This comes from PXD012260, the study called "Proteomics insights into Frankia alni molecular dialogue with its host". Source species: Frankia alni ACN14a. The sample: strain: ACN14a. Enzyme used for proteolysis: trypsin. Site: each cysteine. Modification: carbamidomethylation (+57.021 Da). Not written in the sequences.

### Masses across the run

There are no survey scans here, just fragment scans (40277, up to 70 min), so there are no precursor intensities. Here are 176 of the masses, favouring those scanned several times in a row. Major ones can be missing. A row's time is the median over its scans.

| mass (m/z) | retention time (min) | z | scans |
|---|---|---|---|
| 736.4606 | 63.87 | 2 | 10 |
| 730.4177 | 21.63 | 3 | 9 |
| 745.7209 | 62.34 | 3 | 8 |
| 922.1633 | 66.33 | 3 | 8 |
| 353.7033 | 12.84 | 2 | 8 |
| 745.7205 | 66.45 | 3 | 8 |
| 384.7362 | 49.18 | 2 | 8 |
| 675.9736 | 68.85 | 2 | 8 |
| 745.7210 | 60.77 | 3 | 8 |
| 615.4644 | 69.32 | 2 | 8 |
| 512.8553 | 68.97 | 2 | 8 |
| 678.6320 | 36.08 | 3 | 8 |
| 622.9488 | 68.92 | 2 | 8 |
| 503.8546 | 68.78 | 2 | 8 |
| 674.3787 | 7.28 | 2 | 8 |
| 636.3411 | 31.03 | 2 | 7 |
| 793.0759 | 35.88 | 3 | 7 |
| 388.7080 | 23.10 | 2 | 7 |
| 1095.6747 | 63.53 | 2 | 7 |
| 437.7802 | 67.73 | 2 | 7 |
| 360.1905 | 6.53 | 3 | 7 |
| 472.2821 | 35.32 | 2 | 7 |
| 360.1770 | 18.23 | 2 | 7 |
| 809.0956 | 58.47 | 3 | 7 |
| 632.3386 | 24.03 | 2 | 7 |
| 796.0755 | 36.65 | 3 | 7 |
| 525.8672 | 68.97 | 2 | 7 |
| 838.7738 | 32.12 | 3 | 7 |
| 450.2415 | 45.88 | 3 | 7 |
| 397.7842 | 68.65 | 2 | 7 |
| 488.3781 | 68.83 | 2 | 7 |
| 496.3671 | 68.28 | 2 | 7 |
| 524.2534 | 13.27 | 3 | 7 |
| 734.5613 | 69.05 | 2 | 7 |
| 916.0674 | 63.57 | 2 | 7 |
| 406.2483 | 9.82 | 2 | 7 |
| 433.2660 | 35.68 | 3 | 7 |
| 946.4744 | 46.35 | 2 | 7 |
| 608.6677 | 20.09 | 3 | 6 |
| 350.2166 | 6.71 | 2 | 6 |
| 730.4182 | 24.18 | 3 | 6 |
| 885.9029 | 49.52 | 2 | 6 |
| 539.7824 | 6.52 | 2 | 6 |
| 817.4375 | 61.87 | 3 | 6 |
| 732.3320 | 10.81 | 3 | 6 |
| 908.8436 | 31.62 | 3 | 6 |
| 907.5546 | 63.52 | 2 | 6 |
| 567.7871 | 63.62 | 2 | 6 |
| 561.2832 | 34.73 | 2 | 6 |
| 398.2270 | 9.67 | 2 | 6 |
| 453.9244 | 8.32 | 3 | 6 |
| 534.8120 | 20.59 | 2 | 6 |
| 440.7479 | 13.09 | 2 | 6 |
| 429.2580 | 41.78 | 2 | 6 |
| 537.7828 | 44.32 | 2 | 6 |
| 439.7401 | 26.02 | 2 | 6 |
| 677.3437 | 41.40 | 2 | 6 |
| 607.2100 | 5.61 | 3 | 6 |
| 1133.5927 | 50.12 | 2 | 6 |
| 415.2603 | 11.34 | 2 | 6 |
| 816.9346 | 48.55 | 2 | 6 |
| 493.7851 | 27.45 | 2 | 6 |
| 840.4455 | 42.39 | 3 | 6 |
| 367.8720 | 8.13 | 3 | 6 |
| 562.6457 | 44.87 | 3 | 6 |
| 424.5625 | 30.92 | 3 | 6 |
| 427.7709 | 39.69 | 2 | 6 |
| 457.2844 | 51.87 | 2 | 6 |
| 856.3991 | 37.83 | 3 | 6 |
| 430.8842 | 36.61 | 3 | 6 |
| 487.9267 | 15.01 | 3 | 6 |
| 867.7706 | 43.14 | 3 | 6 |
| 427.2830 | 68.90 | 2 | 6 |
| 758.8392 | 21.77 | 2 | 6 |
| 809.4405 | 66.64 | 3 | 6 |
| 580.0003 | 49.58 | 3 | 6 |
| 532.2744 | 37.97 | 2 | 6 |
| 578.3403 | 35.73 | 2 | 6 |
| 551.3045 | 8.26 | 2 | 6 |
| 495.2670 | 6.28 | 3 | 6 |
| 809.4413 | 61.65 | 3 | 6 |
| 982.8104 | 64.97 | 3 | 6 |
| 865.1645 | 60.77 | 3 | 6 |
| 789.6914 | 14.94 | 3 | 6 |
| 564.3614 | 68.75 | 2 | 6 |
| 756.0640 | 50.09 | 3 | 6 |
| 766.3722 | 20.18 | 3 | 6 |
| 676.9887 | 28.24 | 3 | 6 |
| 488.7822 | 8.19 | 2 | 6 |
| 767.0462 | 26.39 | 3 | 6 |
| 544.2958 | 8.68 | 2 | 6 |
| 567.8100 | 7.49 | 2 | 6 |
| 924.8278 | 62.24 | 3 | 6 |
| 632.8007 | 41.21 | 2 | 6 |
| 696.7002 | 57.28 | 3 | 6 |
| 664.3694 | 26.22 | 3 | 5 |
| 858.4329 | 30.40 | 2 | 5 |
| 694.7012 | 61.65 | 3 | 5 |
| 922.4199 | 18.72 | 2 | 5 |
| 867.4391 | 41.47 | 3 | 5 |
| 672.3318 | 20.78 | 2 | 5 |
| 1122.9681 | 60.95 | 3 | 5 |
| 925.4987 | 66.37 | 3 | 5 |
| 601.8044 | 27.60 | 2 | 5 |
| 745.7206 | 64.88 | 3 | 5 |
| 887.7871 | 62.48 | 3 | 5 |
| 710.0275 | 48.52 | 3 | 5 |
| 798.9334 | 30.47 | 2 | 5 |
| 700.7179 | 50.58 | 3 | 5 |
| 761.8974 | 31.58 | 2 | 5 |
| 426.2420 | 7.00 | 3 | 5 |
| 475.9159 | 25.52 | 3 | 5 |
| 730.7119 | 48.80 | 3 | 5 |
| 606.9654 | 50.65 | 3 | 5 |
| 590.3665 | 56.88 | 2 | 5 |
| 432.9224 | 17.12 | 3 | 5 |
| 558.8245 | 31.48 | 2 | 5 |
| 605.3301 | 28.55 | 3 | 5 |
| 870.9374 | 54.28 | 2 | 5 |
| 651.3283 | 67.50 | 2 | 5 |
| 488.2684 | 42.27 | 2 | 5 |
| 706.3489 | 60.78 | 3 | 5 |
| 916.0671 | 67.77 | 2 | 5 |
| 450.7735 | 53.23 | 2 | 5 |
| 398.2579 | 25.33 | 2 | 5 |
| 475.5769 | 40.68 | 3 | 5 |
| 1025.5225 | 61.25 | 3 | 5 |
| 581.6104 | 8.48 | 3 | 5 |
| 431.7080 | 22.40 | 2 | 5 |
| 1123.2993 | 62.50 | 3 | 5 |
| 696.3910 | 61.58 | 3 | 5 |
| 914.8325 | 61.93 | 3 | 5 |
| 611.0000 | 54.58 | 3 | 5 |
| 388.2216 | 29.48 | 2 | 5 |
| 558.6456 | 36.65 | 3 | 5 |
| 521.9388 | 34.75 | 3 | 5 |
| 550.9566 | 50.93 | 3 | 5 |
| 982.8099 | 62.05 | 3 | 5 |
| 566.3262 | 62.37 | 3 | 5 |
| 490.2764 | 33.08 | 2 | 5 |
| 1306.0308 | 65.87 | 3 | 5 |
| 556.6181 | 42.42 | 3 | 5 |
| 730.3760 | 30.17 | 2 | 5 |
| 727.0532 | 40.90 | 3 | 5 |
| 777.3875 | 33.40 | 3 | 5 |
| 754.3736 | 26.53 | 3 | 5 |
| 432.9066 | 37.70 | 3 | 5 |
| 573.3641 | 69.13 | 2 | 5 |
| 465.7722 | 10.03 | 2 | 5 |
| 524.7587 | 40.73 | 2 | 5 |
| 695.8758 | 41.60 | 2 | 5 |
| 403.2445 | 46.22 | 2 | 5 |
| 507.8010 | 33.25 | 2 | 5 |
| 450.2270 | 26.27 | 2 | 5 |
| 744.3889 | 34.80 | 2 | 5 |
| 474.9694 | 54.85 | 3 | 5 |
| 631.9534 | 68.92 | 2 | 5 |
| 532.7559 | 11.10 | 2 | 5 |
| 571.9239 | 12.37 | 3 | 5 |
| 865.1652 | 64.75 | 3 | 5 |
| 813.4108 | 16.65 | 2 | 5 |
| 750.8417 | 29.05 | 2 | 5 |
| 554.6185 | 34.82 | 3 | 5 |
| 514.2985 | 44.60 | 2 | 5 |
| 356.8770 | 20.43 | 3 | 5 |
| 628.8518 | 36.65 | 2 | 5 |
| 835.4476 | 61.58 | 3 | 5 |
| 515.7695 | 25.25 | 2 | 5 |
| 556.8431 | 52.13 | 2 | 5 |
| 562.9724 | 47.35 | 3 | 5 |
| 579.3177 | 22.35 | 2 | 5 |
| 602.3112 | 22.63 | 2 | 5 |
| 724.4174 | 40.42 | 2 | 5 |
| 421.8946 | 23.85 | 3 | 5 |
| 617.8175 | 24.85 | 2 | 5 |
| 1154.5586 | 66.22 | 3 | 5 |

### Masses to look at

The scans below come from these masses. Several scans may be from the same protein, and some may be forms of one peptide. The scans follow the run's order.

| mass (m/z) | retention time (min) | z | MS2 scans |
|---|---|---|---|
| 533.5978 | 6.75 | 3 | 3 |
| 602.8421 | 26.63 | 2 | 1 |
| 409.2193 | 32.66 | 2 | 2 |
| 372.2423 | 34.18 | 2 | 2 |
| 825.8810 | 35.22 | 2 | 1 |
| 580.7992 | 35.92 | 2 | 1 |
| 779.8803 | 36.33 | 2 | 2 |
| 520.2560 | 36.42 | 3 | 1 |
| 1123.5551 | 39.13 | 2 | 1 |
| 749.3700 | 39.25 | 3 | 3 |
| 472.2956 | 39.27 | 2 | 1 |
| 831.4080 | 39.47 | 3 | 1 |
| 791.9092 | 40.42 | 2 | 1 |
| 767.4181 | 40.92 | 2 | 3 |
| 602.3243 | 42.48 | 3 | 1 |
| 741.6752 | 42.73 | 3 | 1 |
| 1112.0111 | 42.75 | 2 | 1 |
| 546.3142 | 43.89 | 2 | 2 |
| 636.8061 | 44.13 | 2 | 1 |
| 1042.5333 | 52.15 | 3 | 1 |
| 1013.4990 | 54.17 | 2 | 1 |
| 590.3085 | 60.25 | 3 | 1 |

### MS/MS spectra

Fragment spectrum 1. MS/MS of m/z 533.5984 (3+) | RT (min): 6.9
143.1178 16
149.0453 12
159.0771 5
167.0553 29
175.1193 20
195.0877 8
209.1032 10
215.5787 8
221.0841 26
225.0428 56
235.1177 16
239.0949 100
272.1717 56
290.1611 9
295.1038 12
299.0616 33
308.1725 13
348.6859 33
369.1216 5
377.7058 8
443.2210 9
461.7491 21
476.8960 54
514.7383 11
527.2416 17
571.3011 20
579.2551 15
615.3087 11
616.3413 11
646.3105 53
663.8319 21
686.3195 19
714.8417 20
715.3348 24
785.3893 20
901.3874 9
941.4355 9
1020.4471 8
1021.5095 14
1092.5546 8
Interpretation: ASNPHAHVVDTTHGR (99%)
Source protein: CobW C-terminal domain-containing protein (FRAAL0268, Q0RU00)
Marked peaks: [(715.3348, "b7"), (663.8319, "y12++"), (785.3893, "y7"), (175.1193, "y1"), (571.3011, "y5"), (686.3195, "y6"), (1021.5095, "y9"), (615.3087, "y11++"), (1092.5546, "y10"), (159.0771, "b2")]

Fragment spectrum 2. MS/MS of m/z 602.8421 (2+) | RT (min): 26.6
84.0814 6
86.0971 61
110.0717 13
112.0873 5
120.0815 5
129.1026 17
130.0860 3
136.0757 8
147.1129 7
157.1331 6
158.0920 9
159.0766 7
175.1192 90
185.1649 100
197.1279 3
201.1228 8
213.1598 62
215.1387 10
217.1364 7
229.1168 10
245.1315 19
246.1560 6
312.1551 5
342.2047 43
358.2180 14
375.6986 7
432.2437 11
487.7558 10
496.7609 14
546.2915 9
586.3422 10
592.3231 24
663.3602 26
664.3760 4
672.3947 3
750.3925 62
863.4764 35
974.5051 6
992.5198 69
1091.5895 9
Interpretation: IVELSAGTMKR (99%)
Source protein: Aldehyde dehydrogenase (FRAAL0315, Q0RTV7)
Marked peaks: [(185.1649, "a2"), (175.1192, "y1"), (992.5198, "y9"), (750.3925, "y7"), (213.1598, "b2"), (86.0971, "immonium L/I"), (342.2047, "b3"), (863.4764, "y8"), (663.3602, "y6"), (592.3231, "y5"), (496.7609, "y9++"), (432.2437, "y8++"), (229.1168, "int(VE)"), (487.7558, "y9-H2O++"), (546.2915, "y10++"), (158.0920, "y1-NH3"), (1091.5895, "y10"), (201.1228, "int(LS)"), (159.0766, "int(SA)"), (375.6986, "y7++"), (974.5051, "y9-H2O"), (84.0814, "immonium K-NH3"), (112.0873, "immonium R-NH3")]

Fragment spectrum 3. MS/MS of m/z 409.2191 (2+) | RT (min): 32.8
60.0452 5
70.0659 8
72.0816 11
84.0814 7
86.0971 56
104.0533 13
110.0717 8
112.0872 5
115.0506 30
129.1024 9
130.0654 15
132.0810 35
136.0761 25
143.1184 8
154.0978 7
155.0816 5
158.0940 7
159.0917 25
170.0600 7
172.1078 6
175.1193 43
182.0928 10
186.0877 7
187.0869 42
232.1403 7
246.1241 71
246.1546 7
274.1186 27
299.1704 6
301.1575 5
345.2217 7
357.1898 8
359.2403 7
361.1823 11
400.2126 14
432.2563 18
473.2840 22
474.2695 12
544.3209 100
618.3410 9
Interpretation: SWANLAR (98%)
Source protein: Luciferase-like domain-containing protein (FRAAL2800, Q0RM08)
Marked peaks: [(544.3209, "y5"), (246.1241, "a2"), (86.0971, "immonium L/I"), (175.1193, "y1"), (274.1186, "b2"), (159.0917, "immonium W"), (473.2840, "y4"), (400.2126, "parent-H2O++"), (357.1898, "y6-NH3++"), (186.0877, "int(AN)"), (158.0940, "y1-NH3"), (246.1546, "y2"), (359.2403, "y3"), (299.1704, "int(ANL)"), (60.0452, "a1"), (112.0872, "immonium R-NH3")]

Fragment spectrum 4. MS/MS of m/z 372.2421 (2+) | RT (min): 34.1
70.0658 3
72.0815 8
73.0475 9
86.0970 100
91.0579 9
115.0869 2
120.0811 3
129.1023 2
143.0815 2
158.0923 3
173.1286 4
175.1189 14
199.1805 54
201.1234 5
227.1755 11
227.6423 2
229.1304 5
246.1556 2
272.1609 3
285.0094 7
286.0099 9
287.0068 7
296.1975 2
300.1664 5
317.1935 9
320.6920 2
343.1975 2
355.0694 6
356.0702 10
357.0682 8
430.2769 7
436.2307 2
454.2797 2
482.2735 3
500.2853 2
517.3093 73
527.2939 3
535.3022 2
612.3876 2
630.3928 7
Interpretation: LLSLAAR (99%)
Source protein: Luciferase-like domain-containing protein (FRAAL2800, Q0RM08)
Marked peaks: [(86.0970, "immonium L/I"), (517.3093, "y5"), (199.1805, "a2"), (175.1189, "y1"), (227.1755, "b2"), (317.1935, "y3"), (630.3928, "y6"), (430.2769, "y4"), (201.1234, "int(LS)"), (300.1664, "y3-NH3"), (229.1304, "y2-NH3"), (173.1286, "int(LS-CO)"), (272.1609, "int(SLA)"), (158.0923, "y1-NH3"), (246.1556, "y2"), (612.3876, "y6-H2O"), (500.2853, "y5-NH3"), (143.0815, "int(AA)"), (296.1975, "b3-H2O"), (343.1975, "int(SLAA)"), (115.0869, "int(AA-CO)")]

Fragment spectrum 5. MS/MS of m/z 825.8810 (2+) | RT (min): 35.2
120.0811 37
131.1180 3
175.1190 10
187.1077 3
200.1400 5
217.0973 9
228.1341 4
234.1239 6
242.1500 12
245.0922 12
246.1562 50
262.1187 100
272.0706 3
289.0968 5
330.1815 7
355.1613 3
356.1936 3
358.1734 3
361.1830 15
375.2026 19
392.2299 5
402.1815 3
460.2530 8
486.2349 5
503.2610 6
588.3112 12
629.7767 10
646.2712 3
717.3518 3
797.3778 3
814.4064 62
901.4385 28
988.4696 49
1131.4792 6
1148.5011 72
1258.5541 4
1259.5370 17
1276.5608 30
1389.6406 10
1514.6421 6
Interpretation: FNIQCSSPEQVDAR (99%)
Source protein: Luciferase-like domain-containing protein (FRAAL2800, Q0RM08)
Marked peaks: [(262.1187, "b2"), (1148.5011, "y10"), (814.4064, "y7"), (246.1562, "y2"), (988.4696, "y9"), (120.0811, "immonium F"), (1276.5608, "y11"), (901.4385, "y8"), (375.2026, "b3"), (1259.5370, "y11-NH3"), (361.1830, "y3"), (242.1500, "int(IQ)"), (245.0922, "b2-NH3"), (588.3112, "y5"), (175.1190, "y1"), (629.7767, "y11-H2O++"), (1389.6406, "y12"), (460.2530, "y4"), (234.1239, "a2"), (1131.4792, "y10-NH3"), (503.2610, "b4"), (289.0968, "int(QC)"), (200.1400, "int(NI-CO)"), (486.2349, "b4-NH3"), (228.1341, "int(NI)"), (1258.5541, "y11-H2O"), (358.1734, "b3-NH3"), (797.3778, "y7-NH3"), (355.1613, "int(PEQ)"), (717.3518, "y6"), (646.2712, "b5-NH3"), (356.1936, "int(NIQ)"), (402.1815, "int(IQC)")]

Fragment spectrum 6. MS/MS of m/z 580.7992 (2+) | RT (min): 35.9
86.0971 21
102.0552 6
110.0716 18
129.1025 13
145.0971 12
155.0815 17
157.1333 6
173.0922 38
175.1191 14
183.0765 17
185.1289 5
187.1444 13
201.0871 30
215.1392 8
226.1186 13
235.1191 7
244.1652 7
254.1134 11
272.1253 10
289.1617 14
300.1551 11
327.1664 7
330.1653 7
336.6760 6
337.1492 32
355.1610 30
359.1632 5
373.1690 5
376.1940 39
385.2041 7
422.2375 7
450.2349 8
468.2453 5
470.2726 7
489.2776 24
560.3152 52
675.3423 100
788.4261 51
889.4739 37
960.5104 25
Interpretation: EAATLDALSGGR (99%)
Source protein: Luciferase-like domain-containing protein (FRAAL2800, Q0RM08)
Marked peaks: [(675.3423, "y7"), (560.3152, "y6"), (788.4261, "y8"), (376.1940, "y4"), (173.0922, "a2"), (889.4739, "y9"), (201.0871, "b2"), (355.1610, "b4-H2O"), (960.5104, "y10"), (489.2776, "y5"), (86.0971, "immonium L/I"), (183.0765, "b2-H2O"), (289.1617, "y3"), (175.1191, "y1"), (187.1444, "int(TL-CO)"), (300.1551, "int(LDA)"), (254.1134, "b3-H2O"), (272.1253, "b3"), (215.1392, "int(TL)"), (330.1653, "int(TLD)"), (157.1333, "int(AL-CO)"), (102.0552, "a1"), (468.2453, "b5-H2O"), (185.1289, "int(AL)"), (359.1632, "y4-NH3"), (373.1690, "b4")]

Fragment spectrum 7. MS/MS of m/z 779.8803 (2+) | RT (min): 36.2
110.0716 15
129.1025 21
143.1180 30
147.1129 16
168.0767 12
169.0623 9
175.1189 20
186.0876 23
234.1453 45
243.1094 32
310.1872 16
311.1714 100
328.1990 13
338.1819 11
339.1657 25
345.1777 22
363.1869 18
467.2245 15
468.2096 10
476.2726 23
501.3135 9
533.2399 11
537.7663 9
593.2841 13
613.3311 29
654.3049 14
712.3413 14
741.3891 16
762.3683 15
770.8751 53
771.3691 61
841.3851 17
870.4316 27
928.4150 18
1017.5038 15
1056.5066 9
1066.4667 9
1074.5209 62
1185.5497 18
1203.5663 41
Interpretation: QGGIEGFEQHLESK (99%)
Source protein: Aldehyde dehydrogenase (FRAAL0315, Q0RTV7)
Marked peaks: [(1074.5209, "y9"), (771.3691, "parent-NH3++"), (770.8751, "parent-H2O++"), (234.1453, "y2"), (1203.5663, "y10"), (243.1094, "b3"), (613.3311, "y5"), (870.4316, "y7"), (339.1657, "b4-NH3"), (476.2726, "y4"), (186.0876, "b2"), (345.1777, "y3-H2O"), (129.1025, "y1-H2O"), (363.1869, "y3"), (928.4150, "b9-H2O"), (1185.5497, "y10-H2O"), (147.1129, "y1"), (741.3891, "y6"), (1017.5038, "y8"), (467.2245, "b5-H2O"), (110.0716, "immonium H"), (654.3049, "b12-H2O++"), (593.2841, "y10-H2O++"), (168.0767, "b2-H2O"), (533.2399, "b10-H2O++"), (338.1819, "b4-H2O"), (468.2096, "b5-NH3"), (1066.4667, "b10-NH3"), (537.7663, "y9++"), (169.0623, "b2-NH3"), (1056.5066, "y9-H2O")]

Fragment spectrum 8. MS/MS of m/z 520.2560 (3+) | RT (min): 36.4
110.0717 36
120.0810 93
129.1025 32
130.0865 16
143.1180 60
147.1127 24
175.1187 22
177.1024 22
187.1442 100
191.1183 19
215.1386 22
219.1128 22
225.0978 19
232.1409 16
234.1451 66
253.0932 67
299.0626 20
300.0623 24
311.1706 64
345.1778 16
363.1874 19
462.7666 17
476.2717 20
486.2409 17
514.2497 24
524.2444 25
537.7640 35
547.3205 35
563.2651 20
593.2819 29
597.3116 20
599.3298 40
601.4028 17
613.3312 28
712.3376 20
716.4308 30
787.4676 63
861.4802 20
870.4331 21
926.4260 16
The same neutral mass as scan 7, in a different charge state and at about the same time. Shared peaks include scan 7's y1, y2, y3, y4, y5, y7 and y9++.
Interpretation: QGGIEGFEQHLESK (99%)
Source protein: Aldehyde dehydrogenase (FRAAL0315, Q0RTV7)
Marked peaks: [(120.0810, "immonium F"), (234.1451, "y2"), (110.0717, "immonium H"), (537.7640, "y9++"), (129.1025, "y1-H2O"), (593.2819, "y10-H2O++"), (613.3312, "y5"), (524.2444, "b6-H2O"), (514.2497, "parent-H2O+++"), (147.1127, "y1"), (870.4331, "y7"), (476.2717, "y4"), (363.1874, "y3"), (225.0978, "b3-H2O"), (130.0865, "y1-NH3"), (345.1778, "y3-H2O")]

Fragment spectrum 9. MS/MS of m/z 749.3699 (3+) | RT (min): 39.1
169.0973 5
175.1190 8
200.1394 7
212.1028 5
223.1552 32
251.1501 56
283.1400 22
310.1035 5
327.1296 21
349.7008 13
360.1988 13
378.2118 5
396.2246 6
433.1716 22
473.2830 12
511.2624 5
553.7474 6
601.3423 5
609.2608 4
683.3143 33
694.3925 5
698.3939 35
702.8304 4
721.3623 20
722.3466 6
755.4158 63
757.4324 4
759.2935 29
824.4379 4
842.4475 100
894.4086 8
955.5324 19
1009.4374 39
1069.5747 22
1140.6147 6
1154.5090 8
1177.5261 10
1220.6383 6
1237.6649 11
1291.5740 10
Interpretation: HLPYGDPNDPANLSGPQINAR (99%)
Source protein: Aldehyde dehydrogenase (FRAAL0315, Q0RTV7)
Marked peaks: [(842.4475, "y8"), (755.4158, "y7"), (251.1501, "b2"), (1009.4374, "b9"), (698.3939, "y6"), (683.3143, "b6"), (223.1552, "a2"), (283.1400, "int(PAN)"), (433.1716, "int(PYGD)"), (1069.5747, "y10"), (327.1296, "int(DPN)"), (955.5324, "y9"), (349.7008, "y6++"), (360.1988, "y3"), (473.2830, "y4"), (1237.6649, "y12"), (1177.5261, "b11"), (1291.5740, "b12"), (175.1190, "y1"), (894.4086, "b8"), (553.7474, "b10++"), (396.2246, "int(PANL)"), (1220.6383, "y12-NH3"), (1140.6147, "y11"), (601.3423, "y5"), (511.2624, "b4"), (169.0973, "int(PA)"), (212.1028, "int(PN)"), (378.2118, "y7++"), (609.2608, "int(PNDPAN)"), (824.4379, "y8-H2O"), (702.8304, "b13++")]

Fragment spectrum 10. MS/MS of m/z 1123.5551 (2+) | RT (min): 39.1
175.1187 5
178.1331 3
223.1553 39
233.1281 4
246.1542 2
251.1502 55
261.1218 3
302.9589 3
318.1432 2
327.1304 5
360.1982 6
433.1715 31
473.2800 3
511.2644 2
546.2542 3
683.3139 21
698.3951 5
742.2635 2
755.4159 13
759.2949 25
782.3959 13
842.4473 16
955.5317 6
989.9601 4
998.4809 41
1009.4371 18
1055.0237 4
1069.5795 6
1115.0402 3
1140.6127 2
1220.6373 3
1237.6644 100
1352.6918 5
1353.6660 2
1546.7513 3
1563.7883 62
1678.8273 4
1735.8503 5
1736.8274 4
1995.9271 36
Same neutral mass as scan 9, in a different charge state and at about the same time. The peaks in common include that scan's y4, y6, y7, y8, y9, y10, y11 and y12.
Interpretation: HLPYGDPNDPANLSGPQINAR (99%)
Source protein: Aldehyde dehydrogenase (FRAAL0315, Q0RTV7)
Marked peaks: [(1237.6644, "y12"), (1563.7883, "y15"), (251.1502, "b2"), (998.4809, "y19++"), (223.1553, "a2"), (433.1715, "int(PYGD)"), (683.3139, "b6"), (1009.4371, "b9"), (842.4473, "y8"), (782.3959, "y15++"), (755.4159, "y7"), (955.5317, "y9"), (360.1982, "y3"), (1069.5795, "y10"), (1735.8503, "y17"), (698.3951, "y6"), (1352.6918, "y13"), (327.1304, "int(DPN)"), (175.1187, "y1"), (989.9601, "y19-NH3++"), (233.1281, "int(PY-CO)"), (1055.0237, "y20++"), (1678.8273, "y16"), (1115.0402, "parent-NH3++"), (1546.7513, "y15-NH3"), (261.1218, "int(PY)"), (473.2800, "y4"), (1220.6373, "y12-NH3"), (318.1432, "int(PYG)"), (246.1542, "y2"), (511.2644, "b4"), (1140.6127, "y11")]

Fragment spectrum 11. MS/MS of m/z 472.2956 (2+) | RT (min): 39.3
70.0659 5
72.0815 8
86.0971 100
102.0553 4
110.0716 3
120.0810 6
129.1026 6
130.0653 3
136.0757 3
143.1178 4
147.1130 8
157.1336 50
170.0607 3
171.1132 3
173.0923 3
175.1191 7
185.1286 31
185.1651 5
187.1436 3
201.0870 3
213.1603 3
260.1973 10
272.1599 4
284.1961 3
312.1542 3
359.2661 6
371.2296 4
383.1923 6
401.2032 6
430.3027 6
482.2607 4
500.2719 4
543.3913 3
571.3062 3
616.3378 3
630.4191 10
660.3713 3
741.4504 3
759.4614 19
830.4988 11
Interpretation: LAESLAVIK (99%)
Source protein: Luciferase-like domain-containing protein (FRAAL2800, Q0RM08)
Marked peaks: [(86.0971, "immonium L/I"), (157.1336, "a2"), (185.1286, "b2"), (759.4614, "y7"), (830.4988, "y8"), (630.4191, "y6"), (260.1973, "y2"), (72.0815, "immonium V"), (147.1130, "y1"), (401.2032, "b4"), (129.1026, "y1-H2O"), (359.2661, "y3"), (430.3027, "y4"), (383.1923, "b4-H2O"), (185.1651, "int(VI-CO)"), (371.2296, "y7-H2O++"), (143.1178, "int(AV-CO)"), (272.1599, "int(SLA)"), (102.0553, "immonium E"), (213.1603, "int(VI)"), (201.0870, "int(AE)"), (741.4504, "y7-H2O"), (171.1132, "int(AV)"), (173.0923, "int(AE-CO)"), (284.1961, "int(LAV)"), (543.3913, "y5")]

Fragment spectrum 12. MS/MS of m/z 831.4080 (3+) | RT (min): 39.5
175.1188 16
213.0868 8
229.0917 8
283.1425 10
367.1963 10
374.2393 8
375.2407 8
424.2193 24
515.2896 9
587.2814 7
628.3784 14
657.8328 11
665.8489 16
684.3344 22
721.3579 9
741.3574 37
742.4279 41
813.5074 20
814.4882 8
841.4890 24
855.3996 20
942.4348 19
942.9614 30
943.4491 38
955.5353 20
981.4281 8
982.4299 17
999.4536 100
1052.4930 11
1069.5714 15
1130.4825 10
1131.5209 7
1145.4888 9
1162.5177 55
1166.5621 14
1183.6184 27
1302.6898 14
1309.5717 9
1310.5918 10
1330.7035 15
Interpretation: IRTGSINVNGGNFYGSNGPYGGYK (90%)
Source protein: Aldehyde dehydrogenase (FRAAL0315, Q0RTV7)
Marked peaks: [(999.4536, "y10"), (1162.5177, "y11"), (742.4279, "b7"), (741.3574, "y7"), (1183.6184, "b12"), (424.2193, "y4"), (841.4890, "b8"), (684.3344, "y6"), (855.3996, "y8"), (955.5353, "b9"), (942.4348, "y9"), (982.4299, "y10-NH3"), (665.8489, "b13++"), (1330.7035, "b13"), (1069.5714, "b11"), (1302.6898, "a13"), (628.3784, "b6"), (1052.4930, "y21-H2O++"), (367.1963, "y3"), (1309.5717, "y12"), (1145.4888, "y11-NH3"), (515.2896, "b5"), (229.0917, "int(NGG)"), (587.2814, "y5")]

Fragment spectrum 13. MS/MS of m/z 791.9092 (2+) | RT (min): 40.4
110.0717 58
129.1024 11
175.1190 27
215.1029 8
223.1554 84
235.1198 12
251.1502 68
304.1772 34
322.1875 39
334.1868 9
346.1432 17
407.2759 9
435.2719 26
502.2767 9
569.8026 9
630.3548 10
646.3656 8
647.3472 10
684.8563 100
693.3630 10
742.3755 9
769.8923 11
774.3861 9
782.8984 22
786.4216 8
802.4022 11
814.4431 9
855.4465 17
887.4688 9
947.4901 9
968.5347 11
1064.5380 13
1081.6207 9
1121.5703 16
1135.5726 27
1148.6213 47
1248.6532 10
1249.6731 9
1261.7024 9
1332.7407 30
Interpretation: VDMVSFTGSTGIGRR (90%)
Source protein: Aldehyde dehydrogenase (FRAAL0315, Q0RTV7)
Marked peaks: [(684.8563, "y13++"), (175.1190, "y1"), (782.8984, "parent-H2O++"), (346.1432, "b3"), (1121.5703, "y11-NH3"), (742.3755, "y14++"), (887.4688, "y9-NH3"), (569.8026, "y11++"), (786.4216, "y8-NH3"), (215.1029, "b2")]
Likely co-fragmented peptide: HIALPAHDLLHAFK (2+, m/z 791.95): b2 251.1502, b3 322.1875, b4 435.2719, y4 502.2767, b8 855.4465, b9 968.5347, b10 1081.6207, y10 1148.6213, y11 1261.7024, y12 1332.7407

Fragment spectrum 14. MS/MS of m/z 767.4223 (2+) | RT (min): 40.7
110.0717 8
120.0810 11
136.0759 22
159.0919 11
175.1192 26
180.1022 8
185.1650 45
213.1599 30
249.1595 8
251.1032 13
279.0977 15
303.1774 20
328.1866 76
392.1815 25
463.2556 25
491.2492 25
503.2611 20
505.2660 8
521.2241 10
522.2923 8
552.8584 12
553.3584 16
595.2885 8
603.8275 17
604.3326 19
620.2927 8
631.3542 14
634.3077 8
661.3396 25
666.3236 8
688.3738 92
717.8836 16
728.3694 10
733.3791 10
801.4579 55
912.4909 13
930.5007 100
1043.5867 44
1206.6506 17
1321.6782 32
Interpretation: VLDYIEIGKAEGAR (90%)
Source protein: Aldehyde dehydrogenase (FRAAL0315, Q0RTV7)
Marked peaks: [(930.5007, "y9"), (688.3738, "y7"), (328.1866, "b3"), (801.4579, "y8"), (185.1650, "a2"), (1043.5867, "y10"), (1321.6782, "y12"), (213.1599, "b2"), (175.1192, "y1"), (392.1815, "int(LDY)"), (491.2492, "b4"), (463.2556, "a4"), (661.3396, "y12++"), (136.0759, "immonium Y"), (503.2611, "y5"), (303.1774, "y3"), (604.3326, "b5"), (603.8275, "y11++"), (1206.6506, "y11"), (717.8836, "y13++"), (279.0977, "int(DY)"), (631.3542, "y6"), (251.1032, "int(DY-CO)"), (912.4909, "y9-H2O"), (733.3791, "b6"), (521.2241, "int(DYIE)"), (522.2923, "y10++"), (505.2660, "int(LDYI)")]

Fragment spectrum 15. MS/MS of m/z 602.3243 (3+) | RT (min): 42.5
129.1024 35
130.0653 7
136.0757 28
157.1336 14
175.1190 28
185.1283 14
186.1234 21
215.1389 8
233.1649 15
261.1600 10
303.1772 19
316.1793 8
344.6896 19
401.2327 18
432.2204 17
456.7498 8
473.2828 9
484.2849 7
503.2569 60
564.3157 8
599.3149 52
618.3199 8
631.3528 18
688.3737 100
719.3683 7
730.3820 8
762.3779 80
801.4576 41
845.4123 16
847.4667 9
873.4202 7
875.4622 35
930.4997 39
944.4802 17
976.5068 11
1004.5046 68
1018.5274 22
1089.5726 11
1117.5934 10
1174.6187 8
Relative to scan 14, this peptide measures about 271.12 Da heavier. The peaks in common include scan 14's y1, y3, y5, y6, y7, y8 and y9. Moved by the same mass: scan 14's b2 to 484.2849 (b4 here), b3 to 599.3149 (b5 here), b4 to 762.3779 (b6 here), b5 to 875.4622 (b7 here), b6 to 1004.5046 (b8 here).
Interpretation: DRVLDYIEIGKAEGAR (99%)
Source protein: Aldehyde dehydrogenase (FRAAL0315, Q0RTV7)
Marked peaks: [(688.3737, "y7"), (762.3779, "b6"), (1004.5046, "b8"), (503.2569, "y5"), (599.3149, "b5"), (801.4576, "y8"), (930.4997, "y9"), (875.4622, "b7"), (136.0757, "immonium Y"), (175.1190, "y1"), (186.1234, "int(GK)"), (303.1772, "y3"), (344.6896, "y7++"), (631.3528, "y6"), (401.2327, "y8++"), (432.2204, "y4"), (976.5068, "a8"), (1117.5934, "b9"), (847.4667, "a7"), (456.7498, "y9-H2O++"), (1174.6187, "b10"), (316.1793, "y6++"), (484.2849, "b4")]

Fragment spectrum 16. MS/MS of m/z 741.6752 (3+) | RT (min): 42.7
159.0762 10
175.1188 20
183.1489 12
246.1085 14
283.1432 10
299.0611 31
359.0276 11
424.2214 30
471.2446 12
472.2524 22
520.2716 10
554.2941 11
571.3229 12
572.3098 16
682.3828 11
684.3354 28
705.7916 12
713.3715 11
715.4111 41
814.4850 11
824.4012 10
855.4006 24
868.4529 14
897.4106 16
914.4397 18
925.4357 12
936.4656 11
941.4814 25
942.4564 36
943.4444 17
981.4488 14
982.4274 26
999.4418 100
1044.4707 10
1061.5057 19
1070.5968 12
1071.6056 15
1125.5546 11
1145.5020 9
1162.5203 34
Compared with scan 12, this peptide measures about 269.20 Da lighter. Shared peaks include that scan's y4, y6, y8, y10 and y11. Shifted by that mass: scan 12's b12 to 914.4397 (b10 here), b13 to 1061.5057 (b11 here).
Interpretation: TGSINVNGGNFYGSNGPYGGYK (90%)
Source protein: Aldehyde dehydrogenase (FRAAL0315, Q0RTV7)
Marked peaks: [(999.4418, "y10"), (1162.5203, "y11"), (424.2214, "y4"), (684.3354, "y6"), (982.4274, "y10-NH3"), (855.4006, "y8"), (1061.5057, "b11"), (914.4397, "b10"), (897.4106, "b10-NH3"), (572.3098, "b6"), (246.1085, "b3"), (981.4488, "y10-H2O"), (554.2941, "b6-H2O"), (1044.4707, "b11-NH3"), (159.0762, "b2"), (1145.5020, "y11-NH3")]

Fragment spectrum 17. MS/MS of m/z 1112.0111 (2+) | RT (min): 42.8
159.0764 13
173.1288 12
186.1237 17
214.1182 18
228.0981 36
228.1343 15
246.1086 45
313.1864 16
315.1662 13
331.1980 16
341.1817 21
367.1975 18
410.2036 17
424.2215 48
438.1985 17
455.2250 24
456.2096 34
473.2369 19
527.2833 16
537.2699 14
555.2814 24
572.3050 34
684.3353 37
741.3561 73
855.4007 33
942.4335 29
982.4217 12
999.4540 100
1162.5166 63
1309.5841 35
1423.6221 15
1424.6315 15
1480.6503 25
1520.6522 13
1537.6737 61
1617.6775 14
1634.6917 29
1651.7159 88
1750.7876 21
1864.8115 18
Same neutral mass as scan 16, at another charge and at about the same time. Recurring here: scan 16's b2, b3, b6, y4, y6, y8, y10 and y11.
Interpretation: TGSINVNGGNFYGSNGPYGGYK (99%)
Source protein: Aldehyde dehydrogenase (FRAAL0315, Q0RTV7)
Marked peaks: [(999.4540, "y10"), (1651.7159, "y16"), (741.3561, "y7"), (1162.5166, "y11"), (1537.6737, "y15"), (424.2215, "y4"), (246.1086, "b3"), (684.3353, "y6"), (228.0981, "b3-H2O"), (1309.5841, "y12"), (456.2096, "b5-NH3"), (572.3050, "b6"), (855.4007, "y8"), (942.4335, "y9"), (1634.6917, "y16-NH3"), (1480.6503, "y14"), (455.2250, "b5-H2O"), (555.2814, "b6-NH3"), (341.1817, "b4-H2O"), (1750.7876, "y17"), (473.2369, "b5"), (214.1182, "int(NV)"), (367.1975, "y3"), (1864.8115, "y18"), (186.1237, "int(NV-CO)"), (1424.6315, "y13 isotope"), (228.1343, "int(IN)"), (1423.6221, "y13"), (159.0764, "b2"), (1520.6522, "y15-NH3"), (315.1662, "int(SIN)"), (982.4217, "y10-NH3")]

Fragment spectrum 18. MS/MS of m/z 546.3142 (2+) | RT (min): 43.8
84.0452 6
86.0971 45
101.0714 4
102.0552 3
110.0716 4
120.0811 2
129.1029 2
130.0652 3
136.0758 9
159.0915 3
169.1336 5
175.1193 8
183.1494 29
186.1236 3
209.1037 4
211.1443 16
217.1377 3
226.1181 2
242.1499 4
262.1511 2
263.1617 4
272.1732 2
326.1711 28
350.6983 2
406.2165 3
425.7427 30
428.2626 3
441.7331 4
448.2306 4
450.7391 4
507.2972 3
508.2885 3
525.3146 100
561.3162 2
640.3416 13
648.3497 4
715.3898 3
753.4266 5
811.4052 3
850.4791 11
Interpretation: AGLPLDPPGVR (99%)
Source protein: Luciferase-like domain-containing protein (FRAAL2800, Q0RM08)
Marked peaks: [(525.3146, "y5"), (86.0971, "immonium L/I"), (425.7427, "y8++"), (183.1494, "int(LP-CO)"), (326.1711, "int(PLD)"), (211.1443, "int(LP)"), (640.3416, "y6"), (850.4791, "y8"), (175.1193, "y1"), (753.4266, "y7"), (242.1499, "b3"), (101.0714, "a2"), (263.1617, "y5++"), (428.2626, "y4"), (508.2885, "y5-NH3")]

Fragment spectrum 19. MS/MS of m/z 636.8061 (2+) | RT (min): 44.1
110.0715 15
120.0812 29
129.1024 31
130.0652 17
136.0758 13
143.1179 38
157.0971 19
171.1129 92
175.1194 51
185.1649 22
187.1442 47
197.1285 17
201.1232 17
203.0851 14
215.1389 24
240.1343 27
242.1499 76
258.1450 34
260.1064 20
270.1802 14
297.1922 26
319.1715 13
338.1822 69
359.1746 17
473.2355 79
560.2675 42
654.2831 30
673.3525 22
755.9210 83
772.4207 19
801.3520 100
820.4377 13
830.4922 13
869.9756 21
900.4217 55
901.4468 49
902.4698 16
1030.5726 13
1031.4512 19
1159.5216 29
Interpretation: IGAMVFSNDYR (99%)
Source protein: Luciferase-like domain-containing protein (FRAAL2800, Q0RM08)
Marked peaks: [(801.3520, "y6"), (171.1129, "b2"), (242.1499, "b3"), (338.1822, "y2"), (900.4217, "y7"), (175.1194, "y1"), (143.1179, "a2"), (654.2831, "y5"), (120.0812, "immonium F"), (1159.5216, "y10"), (260.1064, "int(GAM)"), (359.1746, "int(GAMV)"), (203.0851, "int(AM)"), (136.0758, "immonium Y")]
Likely co-fragmented peptide: GVTIEVLSPGDGK (2+, m/z 636.35): b2 157.0971, b3 258.1450, y5 473.2355, y6 560.2675, y7 673.3525, y8 772.4207

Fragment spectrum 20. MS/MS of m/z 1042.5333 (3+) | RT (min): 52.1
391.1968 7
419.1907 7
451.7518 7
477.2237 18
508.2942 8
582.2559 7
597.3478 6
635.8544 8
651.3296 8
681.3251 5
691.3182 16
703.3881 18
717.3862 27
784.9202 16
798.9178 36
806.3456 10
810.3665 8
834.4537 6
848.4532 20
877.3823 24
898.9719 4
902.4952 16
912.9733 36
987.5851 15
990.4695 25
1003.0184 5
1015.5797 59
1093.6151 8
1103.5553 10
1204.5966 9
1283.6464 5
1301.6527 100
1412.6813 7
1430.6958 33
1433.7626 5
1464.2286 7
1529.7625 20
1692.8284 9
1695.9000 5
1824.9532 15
Interpretation: VVAGGGRPAHLPTGYYVEPTLLADVDNGMR (99%)
Source protein: Aldehyde dehydrogenase (FRAAL0315, Q0RTV7)
Marked peaks: [(1301.6527, "y12"), (1015.5797, "b11"), (798.9178, "b16++"), (912.9733, "b18++"), (1430.6958, "y13"), (717.3862, "b15++"), (990.4695, "y9"), (877.3823, "y8"), (1529.7625, "y14"), (848.4532, "b17++"), (477.2237, "y4"), (691.3182, "y6"), (902.4952, "b10"), (987.5851, "a11"), (1824.9532, "b18"), (806.3456, "y7"), (1103.5553, "y10"), (1692.8284, "y15"), (1204.5966, "y11"), (635.8544, "b14++"), (508.2942, "b11++"), (651.3296, "y12++"), (451.7518, "b10++"), (582.2559, "int(PTGYY)"), (1464.2286, "y28++"), (1412.6813, "y13-H2O"), (419.1907, "int(PTGY)"), (597.3478, "b7"), (681.3251, "int(PTGYYV)"), (1433.7626, "b15"), (1695.9000, "b17"), (1283.6464, "y12-H2O"), (1003.0184, "b20-H2O++")]

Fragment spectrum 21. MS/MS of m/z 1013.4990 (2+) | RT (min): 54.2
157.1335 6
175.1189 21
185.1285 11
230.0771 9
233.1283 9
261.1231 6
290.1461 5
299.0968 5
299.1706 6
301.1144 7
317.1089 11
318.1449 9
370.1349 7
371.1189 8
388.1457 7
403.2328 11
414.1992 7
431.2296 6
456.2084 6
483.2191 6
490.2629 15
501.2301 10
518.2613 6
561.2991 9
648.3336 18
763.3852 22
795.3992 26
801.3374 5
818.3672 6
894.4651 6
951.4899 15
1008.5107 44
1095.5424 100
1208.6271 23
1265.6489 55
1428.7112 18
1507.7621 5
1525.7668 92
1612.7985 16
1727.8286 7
Interpretation: IANDSPYGLSGGVFSASLDR (99%)
Source protein: Aldehyde dehydrogenase (FRAAL0315, Q0RTV7)
Marked peaks: [(1095.5424, "y11"), (1525.7668, "y15"), (1265.6489, "y13"), (1008.5107, "y10"), (795.3992, "y7"), (1208.6271, "y12"), (763.3852, "y15++"), (175.1189, "y1"), (648.3336, "y6"), (1428.7112, "y14"), (1612.7985, "y16"), (490.2629, "y4"), (951.4899, "y9"), (403.2328, "y3"), (185.1285, "b2"), (317.1089, "int(NDS)"), (501.2301, "b5"), (561.2991, "y5"), (233.1283, "int(PY-CO)"), (230.0771, "int(ND)"), (318.1449, "int(PYG)"), (388.1457, "int(ANDS)"), (301.1144, "int(AND)"), (414.1992, "b4"), (1727.8286, "y17"), (431.2296, "int(PYGL)"), (299.1706, "b3"), (261.1231, "int(PY)"), (894.4651, "y8"), (518.2613, "int(PYGLS)"), (818.3672, "b8"), (483.2191, "b5-H2O"), (157.1335, "a2"), (290.1461, "y2"), (801.3374, "b8-NH3"), (1507.7621, "y15-H2O"), (299.0968, "int(NDS-H2O)")]

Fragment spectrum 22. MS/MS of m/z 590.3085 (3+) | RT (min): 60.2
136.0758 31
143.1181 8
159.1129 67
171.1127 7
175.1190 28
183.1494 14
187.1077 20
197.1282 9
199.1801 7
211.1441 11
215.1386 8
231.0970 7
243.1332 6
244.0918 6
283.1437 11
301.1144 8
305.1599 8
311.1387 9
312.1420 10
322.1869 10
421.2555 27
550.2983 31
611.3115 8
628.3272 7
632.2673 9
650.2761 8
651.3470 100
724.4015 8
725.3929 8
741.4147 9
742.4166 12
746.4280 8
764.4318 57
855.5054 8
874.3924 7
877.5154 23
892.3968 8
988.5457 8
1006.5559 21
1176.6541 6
Interpretation: SVYDQGLEILTEVFR (99%)
Source protein: Aldehyde dehydrogenase (FRAAL0315, Q0RTV7)
Marked peaks: [(651.3470, "y5"), (159.1129, "a2"), (764.4318, "y6"), (136.0758, "immonium Y"), (550.2983, "y4"), (175.1190, "y1"), (421.2555, "y3"), (877.5154, "y7"), (1006.5559, "y8"), (187.1077, "b2"), (322.1869, "y2"), (632.2673, "b6-H2O"), (197.1282, "int(LT-H2O)"), (215.1386, "int(LT)"), (650.2761, "b6"), (988.5457, "y8-H2O"), (305.1599, "y2-NH3"), (143.1181, "int(GL-CO)"), (892.3968, "b8"), (301.1144, "int(DQG)"), (874.3924, "b8-H2O"), (231.0970, "int(TE)"), (171.1127, "int(GL)"), (244.0918, "int(DQ)"), (1176.6541, "y10"), (243.1332, "int(LE)")]

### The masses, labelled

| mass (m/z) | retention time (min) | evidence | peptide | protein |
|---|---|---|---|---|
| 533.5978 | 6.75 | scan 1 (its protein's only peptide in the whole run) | ASNPHAHVVDTTHGR | CobW C-terminal domain-containing protein (Q0RU00) (rests on one peptide) |
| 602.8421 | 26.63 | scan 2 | IVELSAGTMKR | Aldehyde dehydrogenase (Q0RTV7) |
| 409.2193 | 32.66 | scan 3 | SWANLAR | Luciferase-like domain-containing protein (Q0RM08) |
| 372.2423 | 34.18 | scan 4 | LLSLAAR | Luciferase-like domain-containing protein (Q0RM08) |
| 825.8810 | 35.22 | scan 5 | FNIQCSSPEQVDAR | Luciferase-like domain-containing protein (Q0RM08) |
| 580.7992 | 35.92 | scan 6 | EAATLDALSGGR | Luciferase-like domain-containing protein (Q0RM08) |
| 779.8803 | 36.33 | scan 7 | QGGIEGFEQHLESK | Aldehyde dehydrogenase (Q0RTV7) |
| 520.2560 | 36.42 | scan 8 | QGGIEGFEQHLESK | Aldehyde dehydrogenase (Q0RTV7) |
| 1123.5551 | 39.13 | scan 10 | HLPYGDPNDPANLSGPQINAR | Aldehyde dehydrogenase (Q0RTV7) |
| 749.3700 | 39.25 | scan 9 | HLPYGDPNDPANLSGPQINAR | Aldehyde dehydrogenase (Q0RTV7) |
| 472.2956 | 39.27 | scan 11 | LAESLAVIK | Luciferase-like domain-containing protein (Q0RM08) |
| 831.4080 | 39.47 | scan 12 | IRTGSINVNGGNFYGSNGPYGGYK | Aldehyde dehydrogenase (Q0RTV7) |
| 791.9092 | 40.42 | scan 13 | VDMVSFTGSTGIGRR | Aldehyde dehydrogenase (Q0RTV7) |
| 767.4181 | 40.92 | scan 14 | VLDYIEIGKAEGAR | Aldehyde dehydrogenase (Q0RTV7) |
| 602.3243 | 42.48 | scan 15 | DRVLDYIEIGKAEGAR | Aldehyde dehydrogenase (Q0RTV7) |
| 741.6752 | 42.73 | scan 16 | TGSINVNGGNFYGSNGPYGGYK | Aldehyde dehydrogenase (Q0RTV7) |
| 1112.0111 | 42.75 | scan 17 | TGSINVNGGNFYGSNGPYGGYK | Aldehyde dehydrogenase (Q0RTV7) |
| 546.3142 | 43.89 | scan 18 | AGLPLDPPGVR | Luciferase-like domain-containing protein (Q0RM08) |
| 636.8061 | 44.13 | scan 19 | IGAMVFSNDYR | Luciferase-like domain-containing protein (Q0RM08) |
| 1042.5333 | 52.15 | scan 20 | VVAGGGRPAHLPTGYYVEPTLLADVDNGMR | Aldehyde dehydrogenase (Q0RTV7) |
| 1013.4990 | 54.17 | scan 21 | IANDSPYGLSGGVFSASLDR | Aldehyde dehydrogenase (Q0RTV7) |
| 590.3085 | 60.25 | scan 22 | SVYDQGLEILTEVFR | Aldehyde dehydrogenase (Q0RTV7) |

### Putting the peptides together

- Scans 2, 7, 8, 9, 10, 12, 13, 14, 15, 16, 17, 20, 21 and 22: 11 peptides of Aldehyde dehydrogenase (FRAAL0315, Q0RTV7). These scans cover residues 236-261, 310-345, 348-393, 418-437, 445-468 and 475-488 of its 494 residues.
- Scans 3, 4, 5, 6, 11, 18 and 19: 7 peptides of Luciferase-like domain-containing protein (FRAAL2800, Q0RM08). These scans cover residues 18-38, 76-86, 94-105, 122-132, 136-144 and 187-193 of its 323 residues.